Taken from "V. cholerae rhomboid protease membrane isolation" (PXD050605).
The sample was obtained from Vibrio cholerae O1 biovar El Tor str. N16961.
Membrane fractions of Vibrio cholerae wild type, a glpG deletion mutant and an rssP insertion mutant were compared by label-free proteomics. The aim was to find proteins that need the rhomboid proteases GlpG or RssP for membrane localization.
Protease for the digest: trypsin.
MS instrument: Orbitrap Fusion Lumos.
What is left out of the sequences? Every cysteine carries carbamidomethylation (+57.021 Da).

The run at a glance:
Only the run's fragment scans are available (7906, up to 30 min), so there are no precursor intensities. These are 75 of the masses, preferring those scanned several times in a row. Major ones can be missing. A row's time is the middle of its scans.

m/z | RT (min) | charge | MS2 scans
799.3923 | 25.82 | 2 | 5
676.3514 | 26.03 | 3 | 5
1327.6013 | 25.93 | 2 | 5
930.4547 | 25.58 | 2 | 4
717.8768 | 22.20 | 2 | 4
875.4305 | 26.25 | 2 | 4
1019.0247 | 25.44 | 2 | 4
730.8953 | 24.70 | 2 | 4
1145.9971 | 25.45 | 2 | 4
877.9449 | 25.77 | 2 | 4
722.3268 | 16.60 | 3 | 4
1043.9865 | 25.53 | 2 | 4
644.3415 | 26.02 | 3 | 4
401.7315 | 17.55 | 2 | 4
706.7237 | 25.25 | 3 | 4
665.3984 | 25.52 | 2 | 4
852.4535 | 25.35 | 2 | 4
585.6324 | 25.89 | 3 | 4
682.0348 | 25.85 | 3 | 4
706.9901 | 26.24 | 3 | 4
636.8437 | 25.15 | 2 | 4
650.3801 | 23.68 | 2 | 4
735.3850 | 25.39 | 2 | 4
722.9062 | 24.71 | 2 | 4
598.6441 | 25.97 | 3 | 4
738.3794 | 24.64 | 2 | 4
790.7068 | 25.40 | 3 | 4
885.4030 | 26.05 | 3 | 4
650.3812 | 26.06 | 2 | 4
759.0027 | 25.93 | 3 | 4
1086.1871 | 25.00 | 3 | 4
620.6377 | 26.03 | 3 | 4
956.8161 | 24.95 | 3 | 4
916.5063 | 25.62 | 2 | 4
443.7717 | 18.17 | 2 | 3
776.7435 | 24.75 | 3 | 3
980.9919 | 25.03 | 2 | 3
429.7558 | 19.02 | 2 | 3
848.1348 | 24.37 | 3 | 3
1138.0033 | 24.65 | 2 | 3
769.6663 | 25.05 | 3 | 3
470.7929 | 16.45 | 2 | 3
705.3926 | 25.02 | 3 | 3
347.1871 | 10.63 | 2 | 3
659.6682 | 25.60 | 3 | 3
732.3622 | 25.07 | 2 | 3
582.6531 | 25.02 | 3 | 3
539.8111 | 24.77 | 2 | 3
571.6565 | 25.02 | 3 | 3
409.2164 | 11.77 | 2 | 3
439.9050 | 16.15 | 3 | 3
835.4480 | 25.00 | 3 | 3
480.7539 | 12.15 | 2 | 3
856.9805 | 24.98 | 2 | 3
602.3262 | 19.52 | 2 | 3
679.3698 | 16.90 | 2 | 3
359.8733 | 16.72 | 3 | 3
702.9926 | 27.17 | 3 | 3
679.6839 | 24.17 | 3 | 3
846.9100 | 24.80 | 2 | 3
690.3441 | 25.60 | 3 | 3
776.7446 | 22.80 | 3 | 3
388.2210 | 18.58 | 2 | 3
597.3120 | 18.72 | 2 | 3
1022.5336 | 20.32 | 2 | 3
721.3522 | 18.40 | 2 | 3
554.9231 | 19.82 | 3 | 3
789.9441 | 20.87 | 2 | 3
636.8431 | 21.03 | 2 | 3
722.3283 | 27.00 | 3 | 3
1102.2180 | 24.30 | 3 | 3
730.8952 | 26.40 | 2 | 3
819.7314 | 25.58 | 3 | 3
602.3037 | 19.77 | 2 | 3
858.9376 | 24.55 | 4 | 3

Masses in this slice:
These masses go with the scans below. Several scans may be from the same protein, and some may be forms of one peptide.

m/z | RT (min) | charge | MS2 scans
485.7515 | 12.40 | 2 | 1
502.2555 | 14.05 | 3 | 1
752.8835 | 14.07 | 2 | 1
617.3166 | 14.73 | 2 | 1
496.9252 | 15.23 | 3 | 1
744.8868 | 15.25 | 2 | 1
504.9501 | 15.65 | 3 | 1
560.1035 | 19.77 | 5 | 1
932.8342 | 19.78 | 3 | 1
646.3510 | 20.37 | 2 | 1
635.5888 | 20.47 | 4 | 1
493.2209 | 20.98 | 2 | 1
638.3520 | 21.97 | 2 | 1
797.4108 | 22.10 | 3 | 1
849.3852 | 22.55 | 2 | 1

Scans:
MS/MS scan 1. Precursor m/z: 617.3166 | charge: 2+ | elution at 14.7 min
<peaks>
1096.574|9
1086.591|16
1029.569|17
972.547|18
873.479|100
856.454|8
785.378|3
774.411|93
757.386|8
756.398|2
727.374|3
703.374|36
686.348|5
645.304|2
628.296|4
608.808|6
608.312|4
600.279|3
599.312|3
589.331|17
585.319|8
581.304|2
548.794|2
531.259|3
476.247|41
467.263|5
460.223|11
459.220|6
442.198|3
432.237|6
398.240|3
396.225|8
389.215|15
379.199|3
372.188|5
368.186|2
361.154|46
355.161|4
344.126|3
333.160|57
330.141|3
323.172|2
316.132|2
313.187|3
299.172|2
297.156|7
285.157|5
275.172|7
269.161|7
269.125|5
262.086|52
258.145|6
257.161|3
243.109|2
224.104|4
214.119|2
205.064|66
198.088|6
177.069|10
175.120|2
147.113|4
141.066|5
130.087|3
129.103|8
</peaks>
Proposed peptide: M[Oxidation]GGVVANISNQK, 99%
Ions assigned: 129.103 [y1-H2O+], 130.087 [y1-NH3+], 141.066 [b2-CH4SO+], 147.113 [y1+], 177.069 [a2+], 198.088 [b3-CH4SO+], 205.064 [b2+], 214.119 [int. GGV], 243.109 [int. NQ], 257.161 [y2-H2O+], 258.145 [y2-NH3+], 262.086 [b3+], 275.172 [y2+], 285.157 [int. VAN], 297.156 [b4-CH4SO+], 299.172 [int. ANI], 313.187 [int. GGVV], 330.141 [int. SNQ], 333.160 [a4+], 361.154 [b4+], 372.188 [y3-NH3+], 379.199 [y7-NH3++], 389.215 [y3+], 396.225 [b5-CH4SO+], 398.240 [int. VANI], 459.220 [y4-NH3+], 460.223 [b5+], 467.263 [b6-CH4SO+], 476.247 [y4+], 531.259 [b6+], 581.304 [b7-CH4SO+], 585.319 [precursor-CH4SO++], 589.331 [y5+], 608.312 [precursor-H2O++], 608.808 [precursor-NH3++], 645.304 [b7+], 686.348 [y6-NH3+], 703.374 [y6+], 756.398 [y7-H2O+], 757.386 [y7-NH3+], 774.411 [y7+], 856.454 [y8-NH3+], 873.479 [y8+], 972.547 [y9+], 1029.569 [y10+], 1086.591 [y11+]

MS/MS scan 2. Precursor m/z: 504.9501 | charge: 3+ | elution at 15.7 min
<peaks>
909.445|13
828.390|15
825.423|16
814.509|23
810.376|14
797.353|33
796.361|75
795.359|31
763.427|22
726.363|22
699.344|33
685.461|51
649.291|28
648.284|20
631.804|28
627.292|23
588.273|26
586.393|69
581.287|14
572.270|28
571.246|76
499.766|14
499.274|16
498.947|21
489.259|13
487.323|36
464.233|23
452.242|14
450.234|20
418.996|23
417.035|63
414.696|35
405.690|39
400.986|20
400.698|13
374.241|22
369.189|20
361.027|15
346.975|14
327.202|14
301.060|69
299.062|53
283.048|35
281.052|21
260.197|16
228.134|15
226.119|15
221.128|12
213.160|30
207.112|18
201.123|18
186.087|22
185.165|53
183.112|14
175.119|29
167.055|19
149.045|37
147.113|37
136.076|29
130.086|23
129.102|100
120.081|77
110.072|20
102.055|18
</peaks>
Proposed peptide: RPDSDKEVVINLK, 99%
Ions assigned: 102.055 [Imm-E], 129.102 [y1-H2O+], 130.086 [y1-NH3+], 147.113 [y1+], 260.197 [y2+], 327.202 [int. VIN], 369.189 [b3+], 374.241 [y3+], 405.690 [b7-H2O++], 414.696 [b7++], 464.233 [b8++], 487.323 [y4+], 498.947 [precursor-H2O+++], 499.274 [precursor-NH3+++], 571.246 [b5+], 586.393 [y5+], 685.461 [y6+], 699.344 [b6+], 810.376 [b7-H2O+], 814.509 [y7+], 828.390 [b7+], 909.445 [b8-H2O+]

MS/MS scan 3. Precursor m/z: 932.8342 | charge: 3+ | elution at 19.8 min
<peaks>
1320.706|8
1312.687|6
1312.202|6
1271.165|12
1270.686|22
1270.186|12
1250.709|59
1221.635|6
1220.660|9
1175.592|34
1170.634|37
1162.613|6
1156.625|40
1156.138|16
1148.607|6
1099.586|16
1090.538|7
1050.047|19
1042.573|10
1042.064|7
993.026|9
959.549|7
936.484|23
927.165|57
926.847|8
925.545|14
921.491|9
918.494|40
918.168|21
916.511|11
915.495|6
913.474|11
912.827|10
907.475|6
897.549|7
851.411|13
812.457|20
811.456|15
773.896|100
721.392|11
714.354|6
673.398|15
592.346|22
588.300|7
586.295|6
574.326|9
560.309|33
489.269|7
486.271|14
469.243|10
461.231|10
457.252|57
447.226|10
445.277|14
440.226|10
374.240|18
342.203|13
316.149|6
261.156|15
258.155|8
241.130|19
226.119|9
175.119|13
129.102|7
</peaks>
Proposed peptide: TRVELVNLPIDSAGRPNIHQEPQGR, 99%
Ions assigned: 175.119 [y1+], 226.119 [int. PQ], 241.130 [b2-NH3+], 258.155 [b2+], 316.149 [int. IDS], 342.203 [int. VEL], 440.226 [y4-NH3+], 457.252 [y4+], 469.243 [b4-NH3+], 486.271 [b4+], 586.295 [y5+], 588.300 [y10++], 714.354 [y6+], 773.896 [y14++], 811.456 [b15++], 812.457 [b7+], 851.411 [y7+], 897.549 [a8+], 925.545 [b8+], 926.847 [precursor-H2O+++], 927.165 [precursor-NH3+++], 936.484 [y17++], 993.026 [y18++], 1042.064 [b19++], 1042.573 [b19++ 13C], 1050.047 [y19++], 1099.586 [y20++], 1156.138 [y21++], 1170.634 [b21++], 1175.592 [y10+], 1220.660 [y22++], 1250.709 [b11+], 1270.186 [y23++], 1270.686 [y23++ 13C], 1320.706 [b12-NH3+]

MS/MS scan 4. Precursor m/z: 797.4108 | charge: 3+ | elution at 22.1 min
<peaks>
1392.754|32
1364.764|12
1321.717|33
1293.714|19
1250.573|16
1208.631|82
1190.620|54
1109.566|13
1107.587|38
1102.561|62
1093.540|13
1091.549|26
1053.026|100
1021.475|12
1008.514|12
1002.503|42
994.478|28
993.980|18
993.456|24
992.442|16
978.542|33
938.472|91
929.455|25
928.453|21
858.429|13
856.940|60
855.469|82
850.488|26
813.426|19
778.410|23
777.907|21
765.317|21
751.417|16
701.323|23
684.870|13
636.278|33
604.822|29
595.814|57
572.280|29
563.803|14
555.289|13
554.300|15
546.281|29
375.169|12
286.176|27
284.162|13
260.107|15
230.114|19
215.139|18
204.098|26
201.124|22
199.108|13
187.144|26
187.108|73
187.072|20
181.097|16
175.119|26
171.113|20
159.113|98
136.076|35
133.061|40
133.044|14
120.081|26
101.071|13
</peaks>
Proposed peptide: SVVTQYSAWLERDPATQSPVR, 99%
Ions assigned: 101.071 [Imm-Q], 136.076 [Imm-Y], 159.113 [a2+], 175.119 [y1+], 187.108 [b2+], 201.124 [int. VT], 230.114 [int. TQ], 284.162 [int. SPV], 286.176 [b3+], 555.289 [y10-NH3++], 563.803 [y10++], 684.870 [y12++], 777.907 [y13++], 778.410 [y13++ 13C], 813.426 [y14++], 855.469 [y8+], 856.940 [y15++], 938.472 [y16++], 993.980 [y17-NH3++], 994.478 [y17-NH3++ 13C], 1002.503 [y17++], 1053.026 [y18++], 1102.561 [y19++], 1109.566 [y10-NH3+]
Further peaks fit a co-eluting peptide: TLCVVQEGFPTYGGLEGGAM[Oxidation]ER (3+, m/z 796.37): 215.139 [b2+], 375.169 [b3+], 636.278 [y6+], 765.317 [y7+], 992.442 [y10+]

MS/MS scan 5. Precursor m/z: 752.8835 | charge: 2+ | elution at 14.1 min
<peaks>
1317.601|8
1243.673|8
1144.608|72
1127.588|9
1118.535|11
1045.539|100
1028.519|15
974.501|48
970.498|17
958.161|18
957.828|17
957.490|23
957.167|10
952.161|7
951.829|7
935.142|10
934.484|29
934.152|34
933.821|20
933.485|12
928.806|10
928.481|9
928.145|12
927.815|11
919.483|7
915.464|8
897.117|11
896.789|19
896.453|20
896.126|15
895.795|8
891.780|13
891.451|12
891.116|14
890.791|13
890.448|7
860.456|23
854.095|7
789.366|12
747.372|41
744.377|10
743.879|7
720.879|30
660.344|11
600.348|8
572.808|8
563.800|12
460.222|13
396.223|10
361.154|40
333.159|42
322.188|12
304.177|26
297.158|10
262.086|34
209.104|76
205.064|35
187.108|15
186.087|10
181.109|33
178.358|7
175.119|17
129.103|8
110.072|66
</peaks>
Relative to scan 1, the neutral mass is about 271.13 Da heavier. Recurring here: that scan's b2+, b3+, b4+ and b5+. Shifted by that mass: scan 1's y3+ to 660.344 (y5+ here), y4+ to 747.372 (y6+ here), y5+ to 860.456 (y7+ here), y6+ to 974.501 (y8+ here), y7+ to 1045.539 (y9+ here).
Proposed peptide: M[Oxidation]GGVVANISNQKDR, 99%
Ions assigned: 175.119 [y1+], 186.087 [int. AN], 205.064 [b2+], 262.086 [b3+], 297.158 [b4-CH4SO+], 333.159 [a4+], 361.154 [b4+], 396.223 [b5-CH4SO+], 460.222 [b5+], 563.800 [y10-H2O++], 572.808 [y10++], 660.344 [y5+], 720.879 [precursor-CH4SO++], 743.879 [precursor-H2O++], 744.377 [precursor-H2O++ 13C], 747.372 [y6+], 860.456 [y7+], 974.501 [y8+], 1028.519 [y9-NH3+], 1045.539 [y9+], 1127.588 [y10-NH3+], 1144.608 [y10+], 1243.673 [y11+]

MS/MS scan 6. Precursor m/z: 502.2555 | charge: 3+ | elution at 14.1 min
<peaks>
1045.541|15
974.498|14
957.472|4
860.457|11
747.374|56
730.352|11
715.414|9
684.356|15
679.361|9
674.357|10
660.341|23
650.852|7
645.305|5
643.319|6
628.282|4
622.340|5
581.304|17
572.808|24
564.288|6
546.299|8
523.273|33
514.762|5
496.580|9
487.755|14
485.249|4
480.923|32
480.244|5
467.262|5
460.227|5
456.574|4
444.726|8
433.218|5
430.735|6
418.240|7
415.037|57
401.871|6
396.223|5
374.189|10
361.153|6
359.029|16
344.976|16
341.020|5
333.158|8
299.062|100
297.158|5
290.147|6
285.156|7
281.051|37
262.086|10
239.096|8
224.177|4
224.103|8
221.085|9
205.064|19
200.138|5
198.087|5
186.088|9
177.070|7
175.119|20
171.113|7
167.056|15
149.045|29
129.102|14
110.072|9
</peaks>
Same neutral mass as scan 5, in a different charge state and at about the same time. The peaks in common include that scan's b5+, y1+, y5+, y6+, y7+, y8+, y9+ and y10++.
Proposed peptide: M[Oxidation]GGVVANISNQKDR, 99%
Ions assigned: 171.113 [int. VA], 175.119 [y1+], 177.070 [a2+], 186.088 [int. AN], 198.087 [b3-CH4SO+], 205.064 [b2+], 262.086 [b3+], 285.156 [int. VAN], 290.147 [y2+], 297.158 [b4-CH4SO+], 333.158 [a4+], 361.153 [b4+], 374.189 [y6++], 396.223 [b5-CH4SO+], 418.240 [y3+], 430.735 [y7++], 460.227 [b5+], 467.262 [b6-CH4SO+], 480.923 [precursor-CH4SO+++], 487.755 [y8++], 496.580 [precursor-NH3+++], 514.762 [y9-NH3++], 523.273 [y9++], 546.299 [y4+], 564.288 [y10-NH3++], 572.808 [y10++], 581.304 [b7-CH4SO+], 622.340 [y11++], 628.282 [b7-NH3+], 643.319 [y5-NH3+], 645.305 [b7+], 650.852 [y12++], 660.341 [y5+], 679.361 [y13++], 730.352 [y6-NH3+], 747.374 [y6+], 860.457 [y7+], 957.472 [y8-NH3+], 974.498 [y8+], 1045.541 [y9+]

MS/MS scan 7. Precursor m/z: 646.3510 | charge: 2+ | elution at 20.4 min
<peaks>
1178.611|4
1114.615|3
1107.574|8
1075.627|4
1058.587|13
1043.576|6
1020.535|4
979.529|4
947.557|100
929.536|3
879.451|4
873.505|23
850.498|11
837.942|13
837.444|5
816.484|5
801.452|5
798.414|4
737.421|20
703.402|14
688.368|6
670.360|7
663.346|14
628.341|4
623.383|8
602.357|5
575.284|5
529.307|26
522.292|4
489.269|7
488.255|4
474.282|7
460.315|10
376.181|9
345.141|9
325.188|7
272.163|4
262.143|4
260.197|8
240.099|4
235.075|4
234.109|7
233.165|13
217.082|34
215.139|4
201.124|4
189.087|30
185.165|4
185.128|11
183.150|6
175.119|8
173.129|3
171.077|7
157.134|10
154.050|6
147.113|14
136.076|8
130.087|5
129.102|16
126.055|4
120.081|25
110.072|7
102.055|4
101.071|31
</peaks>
Proposed peptide: IASM[Oxidation]GLTLLNDK, 99%
Ions assigned: 129.102 [y1-H2O+], 130.087 [y1-NH3+], 147.113 [y1+], 157.134 [a2+], 185.128 [b2+], 262.143 [y2+], 272.163 [b3+], 376.181 [y3+], 489.269 [y4+], 602.357 [y5+], 703.402 [y6+], 816.484 [y7+], 873.505 [y8+], 1020.535 [y9+], 1043.576 [y10-CH4SO+], 1107.574 [y10+], 1114.615 [y11-CH4SO+], 1178.611 [y11+]
Further peaks fit a co-eluting peptide: SEQPINYSLLK (2+, m/z 646.35): 217.082 [b2+], 260.197 [y2+], 345.141 [b3+], 460.315 [y4+], 737.421 [y6+], 947.557 [y8+]

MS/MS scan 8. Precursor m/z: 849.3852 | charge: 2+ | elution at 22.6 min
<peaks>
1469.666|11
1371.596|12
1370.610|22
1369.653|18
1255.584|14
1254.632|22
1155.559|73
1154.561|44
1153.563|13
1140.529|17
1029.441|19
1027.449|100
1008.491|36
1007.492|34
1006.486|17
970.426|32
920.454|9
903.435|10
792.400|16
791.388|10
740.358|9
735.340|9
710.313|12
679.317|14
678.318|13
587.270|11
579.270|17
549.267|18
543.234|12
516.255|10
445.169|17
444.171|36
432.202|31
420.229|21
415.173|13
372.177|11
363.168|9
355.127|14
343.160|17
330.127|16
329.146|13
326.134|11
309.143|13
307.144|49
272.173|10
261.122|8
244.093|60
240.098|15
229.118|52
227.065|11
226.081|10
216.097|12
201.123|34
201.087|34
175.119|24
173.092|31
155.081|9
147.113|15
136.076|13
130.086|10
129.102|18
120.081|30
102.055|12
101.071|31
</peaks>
Proposed peptide: VEVDDIGPYMFPCR, 99%
Ions assigned: 102.055 [Imm-E], 120.081 [Imm-F], 136.076 [Imm-Y], 175.119 [y1+], 201.123 [a2+], 229.118 [b2+], 330.127 [int. VDD], 415.173 [y3-NH3+], 432.202 [y3+], 579.270 [y4+], 710.313 [y5+], 735.340 [y12++], 970.426 [y7+], 1027.449 [y8+], 1140.529 [y9+], 1469.666 [y12+]
Further peaks fit a co-eluting peptide: AEQDVFSQLEEICK (2+, m/z 848.40): 147.113 [y1+], 201.087 [b2+], 307.144 [y2+], 329.146 [b3+], 420.229 [y3+], 444.171 [b4+], 549.267 [y4+], 678.318 [y5+], 1006.486 [y8+], 1153.563 [y9+]

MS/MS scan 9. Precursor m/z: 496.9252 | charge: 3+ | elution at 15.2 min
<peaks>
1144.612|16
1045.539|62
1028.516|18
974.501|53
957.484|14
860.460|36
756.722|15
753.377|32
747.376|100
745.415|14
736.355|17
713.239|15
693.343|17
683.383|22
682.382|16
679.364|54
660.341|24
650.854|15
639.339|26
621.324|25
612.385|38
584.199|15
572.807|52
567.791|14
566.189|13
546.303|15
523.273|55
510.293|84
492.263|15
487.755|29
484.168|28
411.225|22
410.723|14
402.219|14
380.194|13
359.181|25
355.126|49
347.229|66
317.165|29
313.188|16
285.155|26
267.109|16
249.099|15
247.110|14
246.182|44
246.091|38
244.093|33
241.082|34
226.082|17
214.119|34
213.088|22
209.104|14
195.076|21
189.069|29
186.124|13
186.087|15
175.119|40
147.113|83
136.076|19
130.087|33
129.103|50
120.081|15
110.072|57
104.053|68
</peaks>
Compared with scan 6, this peptide measures about 15.99 Da lighter. Shared peaks include that scan's y7+, y8+, y8++, y9+, y9++, y10++, y12++ and y13++. Shifted by that mass: that scan's b2+ to 189.069, b3+ to 246.091.
Proposed peptide: MGGVVANISNQKDR, 99%
Ions assigned: 104.053 [Imm-M], 175.119 [y1+], 189.069 [b2+], 214.119 [int. GGV], 246.091 [b3+], 285.155 [int. VAN], 313.188 [int. GGVV], 487.755 [y8++], 523.273 [y9++], 546.303 [y4+], 572.807 [y10++], 650.854 [y12++], 660.341 [y5+], 679.364 [y13++], 747.376 [y6+], 860.460 [y7+], 957.484 [y8-NH3+], 974.501 [y8+], 1028.516 [y9-NH3+], 1045.539 [y9+], 1144.612 [y10+]

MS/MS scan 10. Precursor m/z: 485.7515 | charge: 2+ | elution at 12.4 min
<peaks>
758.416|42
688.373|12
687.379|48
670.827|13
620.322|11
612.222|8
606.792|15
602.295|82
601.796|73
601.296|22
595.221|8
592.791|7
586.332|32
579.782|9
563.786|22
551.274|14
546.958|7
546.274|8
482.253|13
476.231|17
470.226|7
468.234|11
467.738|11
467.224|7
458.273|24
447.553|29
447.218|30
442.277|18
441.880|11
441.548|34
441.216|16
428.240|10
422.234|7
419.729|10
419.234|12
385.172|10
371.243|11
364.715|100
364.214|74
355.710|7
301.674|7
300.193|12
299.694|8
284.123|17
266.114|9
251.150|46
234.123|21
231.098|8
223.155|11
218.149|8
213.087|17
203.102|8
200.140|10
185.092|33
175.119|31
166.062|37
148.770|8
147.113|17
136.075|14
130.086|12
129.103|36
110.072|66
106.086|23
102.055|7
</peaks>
Proposed peptide: DPATQSPVR, 99%
Ions assigned: 175.119 [y1+], 185.092 [a2+], 213.087 [b2+], 266.114 [b3-H2O+], 284.123 [b3+], 371.243 [y3+], 385.172 [b4+], 419.234 [y8-H2O++], 419.729 [y8-NH3++], 428.240 [y8++], 458.273 [y4+], 586.332 [y5+], 687.379 [y6+], 758.416 [y7+]

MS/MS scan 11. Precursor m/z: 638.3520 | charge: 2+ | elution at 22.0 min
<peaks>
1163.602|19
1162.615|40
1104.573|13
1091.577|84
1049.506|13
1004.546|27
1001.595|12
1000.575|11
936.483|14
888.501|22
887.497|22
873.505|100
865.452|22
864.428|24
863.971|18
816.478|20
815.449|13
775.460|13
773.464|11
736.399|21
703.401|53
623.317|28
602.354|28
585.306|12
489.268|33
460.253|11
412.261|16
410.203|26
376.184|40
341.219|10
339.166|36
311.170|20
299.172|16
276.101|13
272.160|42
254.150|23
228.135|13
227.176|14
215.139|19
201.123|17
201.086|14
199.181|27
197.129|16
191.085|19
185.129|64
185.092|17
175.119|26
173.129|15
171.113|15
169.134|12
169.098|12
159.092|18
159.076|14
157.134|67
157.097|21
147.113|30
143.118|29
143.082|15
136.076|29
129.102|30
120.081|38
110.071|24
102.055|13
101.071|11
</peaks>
Relative to scan 7, this peptide measures about 16.00 Da lighter. Shared peaks include that scan's b3+, y1+, y3+, y4+, y5+, y6+, y7+ and y8+. Moved by the same mass: that scan's y9+ to 1004.546, y10+ to 1091.577, y11+ to 1162.615.
Proposed peptide: IASMGLTLLNDK, 99%
Ions assigned: 129.102 [y1-H2O+], 143.118 [int. GL-CO], 147.113 [y1+], 157.134 [a2+], 159.076 [int. AS], 171.113 [int. GL], 185.129 [b2+], 197.129 [int. LT-H2O], 199.181 [int. LL-CO], 215.139 [int. LT], 227.176 [int. LL], 228.135 [int. LN], 254.150 [b3-H2O+], 272.160 [b3+], 276.101 [int. SMG], 341.219 [int. LLN], 376.184 [y3+], 489.268 [y4+], 602.354 [y5+], 703.401 [y6+], 816.478 [y7+], 873.505 [y8+], 1004.546 [y9+], 1091.577 [y10+], 1162.615 [y11+]

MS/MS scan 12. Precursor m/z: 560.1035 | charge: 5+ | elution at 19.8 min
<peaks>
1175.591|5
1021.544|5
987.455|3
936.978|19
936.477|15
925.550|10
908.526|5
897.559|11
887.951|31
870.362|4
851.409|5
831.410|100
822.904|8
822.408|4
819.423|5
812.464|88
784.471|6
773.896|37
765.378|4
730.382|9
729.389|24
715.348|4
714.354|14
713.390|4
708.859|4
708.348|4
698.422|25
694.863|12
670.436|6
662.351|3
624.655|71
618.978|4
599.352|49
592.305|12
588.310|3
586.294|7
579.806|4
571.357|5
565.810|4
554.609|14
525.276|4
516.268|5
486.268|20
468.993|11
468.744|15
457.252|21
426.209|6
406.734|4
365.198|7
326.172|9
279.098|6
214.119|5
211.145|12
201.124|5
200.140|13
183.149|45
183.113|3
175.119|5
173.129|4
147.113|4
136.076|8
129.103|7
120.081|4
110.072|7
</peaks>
Same neutral mass as scan 3, in a different charge state and at about the same time. Recurring here: scan 3's y1+, y4+, y5+, y6+, y7+, y10+, y14++ and y17++.
Proposed peptide: TRVELVNLPIDSAGRPNIHQEPQGR, 99%
Ions assigned: 110.072 [Imm-H], 175.119 [y1+], 183.149 [int. LP-CO], 211.145 [int. LP], 214.119 [int. VN], 326.172 [int. PID], 406.734 [b7++], 426.209 [y7++], 457.252 [y4+], 486.268 [b4+], 516.268 [y14+++], 554.609 [y15+++], 571.357 [a5+], 586.294 [y5+], 592.305 [y16+++], 599.352 [b5+], 624.655 [y17+++], 662.351 [y18+++], 694.863 [y12++], 698.422 [b6+], 714.354 [y6+], 730.382 [y13++], 765.378 [y14-NH3++], 773.896 [y14++], 784.471 [a7+], 812.464 [b7+], 822.408 [y15-H2O++], 822.904 [y15-NH3++], 831.410 [y15++], 851.409 [y7+], 887.951 [y16++], 897.559 [a8+], 908.526 [b8-NH3+], 925.550 [b8+], 936.477 [y17++], 936.978 [y17++ 13C], 1175.591 [y10+]

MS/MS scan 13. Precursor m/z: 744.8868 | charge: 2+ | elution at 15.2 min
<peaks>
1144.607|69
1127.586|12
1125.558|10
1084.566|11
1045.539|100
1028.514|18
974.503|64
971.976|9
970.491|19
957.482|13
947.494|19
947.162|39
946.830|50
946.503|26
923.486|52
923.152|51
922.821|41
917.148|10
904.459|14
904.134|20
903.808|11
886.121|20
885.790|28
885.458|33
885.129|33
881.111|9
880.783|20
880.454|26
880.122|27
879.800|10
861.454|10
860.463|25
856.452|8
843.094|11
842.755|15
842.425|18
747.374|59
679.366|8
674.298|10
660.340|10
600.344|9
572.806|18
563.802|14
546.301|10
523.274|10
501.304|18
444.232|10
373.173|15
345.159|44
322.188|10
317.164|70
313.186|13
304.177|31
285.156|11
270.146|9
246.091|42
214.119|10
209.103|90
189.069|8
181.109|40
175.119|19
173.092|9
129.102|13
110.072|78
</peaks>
The same neutral mass as scan 9, in a different charge state and at about the same time. The peaks in common include that scan's y6+, y7+, y8+, y9+, y9++, y10+, y10++ and y13++.
Proposed peptide: MGGVVANISNQKDR, 99%
Ions assigned: 175.119 [y1+], 189.069 [b2+], 214.119 [int. GGV], 246.091 [b3+], 285.156 [int. VAN], 313.186 [int. GGVV], 317.164 [a4+], 345.159 [b4+], 444.232 [b5+], 523.274 [y9++], 546.301 [y4+], 563.802 [y10-H2O++], 572.806 [y10++], 660.340 [y5+], 679.366 [y13++], 747.374 [y6+], 860.463 [y7+], 957.482 [y8-NH3+], 974.503 [y8+], 1028.514 [y9-NH3+], 1045.539 [y9+], 1127.586 [y10-NH3+], 1144.607 [y10+]

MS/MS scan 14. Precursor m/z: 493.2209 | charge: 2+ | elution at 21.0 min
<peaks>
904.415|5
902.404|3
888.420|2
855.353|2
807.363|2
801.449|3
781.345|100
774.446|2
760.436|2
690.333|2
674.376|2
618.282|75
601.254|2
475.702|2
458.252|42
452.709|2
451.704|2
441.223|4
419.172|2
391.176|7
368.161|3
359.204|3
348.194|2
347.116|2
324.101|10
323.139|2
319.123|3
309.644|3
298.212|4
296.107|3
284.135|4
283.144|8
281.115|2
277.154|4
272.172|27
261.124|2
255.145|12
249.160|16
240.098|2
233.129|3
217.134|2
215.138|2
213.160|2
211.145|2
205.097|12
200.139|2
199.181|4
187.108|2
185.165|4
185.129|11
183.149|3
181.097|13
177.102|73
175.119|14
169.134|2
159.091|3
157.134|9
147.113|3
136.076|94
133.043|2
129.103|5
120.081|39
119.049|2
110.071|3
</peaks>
Proposed peptide: GFYCWPR, 99%
Ions assigned: 120.081 [Imm-F], 133.043 [Imm-C(cam)], 136.076 [Imm-Y], 159.091 [Imm-W], 175.119 [y1+], 177.102 [a2+], 205.097 [b2+], 255.145 [y2-NH3+], 272.172 [y2+], 296.107 [int. YC-CO], 309.644 [y4++], 319.123 [int. CW-CO], 324.101 [int. YC], 347.116 [int. CW], 368.161 [b3+], 391.176 [y5++], 441.223 [y3-NH3+], 458.252 [y3+], 601.254 [y4-NH3+], 618.282 [y4+], 781.345 [y5+]

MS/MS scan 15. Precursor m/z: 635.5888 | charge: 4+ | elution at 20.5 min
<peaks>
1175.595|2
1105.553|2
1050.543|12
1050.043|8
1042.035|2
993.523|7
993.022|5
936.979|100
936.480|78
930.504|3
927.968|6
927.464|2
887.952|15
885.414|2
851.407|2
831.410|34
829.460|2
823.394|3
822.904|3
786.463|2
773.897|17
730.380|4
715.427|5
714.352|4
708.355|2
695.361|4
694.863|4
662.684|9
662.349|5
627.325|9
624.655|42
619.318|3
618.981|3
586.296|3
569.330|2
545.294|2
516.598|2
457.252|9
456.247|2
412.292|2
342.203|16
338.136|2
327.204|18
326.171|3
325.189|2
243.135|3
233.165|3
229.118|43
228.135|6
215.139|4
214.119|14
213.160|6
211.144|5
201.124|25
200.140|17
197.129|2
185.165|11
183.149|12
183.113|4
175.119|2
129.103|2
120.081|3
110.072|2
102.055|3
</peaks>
Compared with scan 3, this peptide measures about 257.15 Da lighter. Shared peaks include that scan's y5+, y6+, y7+, y10+, y14++, y17++, y18++ and y19++. Shifted by that mass: scan 3's b4+ to 229.118 (b2+ here).
Proposed peptide: VELVNLPIDSAGRPNIHQEPQGR, 99%
Ions assigned: 102.055 [Imm-E], 110.072 [Imm-H], 175.119 [y1+], 183.149 [int. LP-CO], 185.165 [int. LV-CO], 200.140 [int. NL-CO], 201.124 [a2+], 211.144 [int. LP], 213.160 [int. LV], 214.119 [int. VN], 215.139 [int. EL-CO], 228.135 [int. NL], 229.118 [b2+], 243.135 [int. EL], 325.189 [int. NLP], 326.171 [int. PID], 327.204 [int. LVN], 342.203 [b3+], 456.247 [int. ELVN], 457.252 [y4+], 586.296 [y5+], 624.655 [y17+++], 662.349 [y18+++], 662.684 [y18+++ 13C], 694.863 [y12++], 695.361 [y12++ 13C], 714.352 [y6+], 730.380 [y13++], 773.897 [y14++], 822.904 [y15-NH3++], 831.410 [y15++], 851.407 [y7+], 887.952 [y16++], 927.968 [y17-NH3++], 936.480 [y17++], 936.979 [y17++ 13C], 993.022 [y18++], 993.523 [y18++ 13C], 1050.043 [y19++], 1050.543 [y19++ 13C], 1175.595 [y10+]

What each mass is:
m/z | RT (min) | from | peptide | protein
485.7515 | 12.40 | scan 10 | DPATQSPVR | Outer membrane lipoprotein Slp, putative (Q9KQL1)
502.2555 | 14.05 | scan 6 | M[Oxidation]GGVVANISNQKDR | Outer membrane lipoprotein Slp, putative (Q9KQL1)
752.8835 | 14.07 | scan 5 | M[Oxidation]GGVVANISNQKDR | Outer membrane lipoprotein Slp, putative (Q9KQL1)
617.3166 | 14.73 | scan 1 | M[Oxidation]GGVVANISNQK | Outer membrane lipoprotein Slp, putative (Q9KQL1)
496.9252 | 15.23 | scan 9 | MGGVVANISNQKDR | Outer membrane lipoprotein Slp, putative (Q9KQL1)
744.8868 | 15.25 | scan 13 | MGGVVANISNQKDR | Outer membrane lipoprotein Slp, putative (Q9KQL1)
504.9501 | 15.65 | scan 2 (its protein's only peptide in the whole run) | RPDSDKEVVINLK | ftsL (rests on one peptide)
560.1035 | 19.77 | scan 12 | TRVELVNLPIDSAGRPNIHQEPQGR | Outer membrane lipoprotein Slp, putative (Q9KQL1)
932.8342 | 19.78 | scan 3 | TRVELVNLPIDSAGRPNIHQEPQGR | Outer membrane lipoprotein Slp, putative (Q9KQL1)
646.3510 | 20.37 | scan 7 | IASM[Oxidation]GLTLLNDK | TRAP C4-dicarboxylate transport system permease DctM subunit domain-containing protein (Q9KUT6)
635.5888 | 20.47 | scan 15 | VELVNLPIDSAGRPNIHQEPQGR | Outer membrane lipoprotein Slp, putative (Q9KQL1)
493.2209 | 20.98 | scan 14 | GFYCWPR | Outer membrane lipoprotein Slp, putative (Q9KQL1)
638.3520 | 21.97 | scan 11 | IASMGLTLLNDK | TRAP C4-dicarboxylate transport system permease DctM subunit domain-containing protein (Q9KUT6)
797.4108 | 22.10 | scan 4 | SVVTQYSAWLERDPATQSPVR | Outer membrane lipoprotein Slp, putative (Q9KQL1)
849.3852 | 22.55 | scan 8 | VEVDDIGPYMFPCR | Outer membrane lipoprotein Slp, putative (Q9KQL1)

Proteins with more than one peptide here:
- Scans 1, 3, 4, 5, 6, 8, 9, 10, 12, 13, 14 and 15: 8 peptides of Outer membrane lipoprotein Slp, putative (VC_1987, Q9KQL1). These scans cover residues 51-110 and 168-188 of its 202 residues.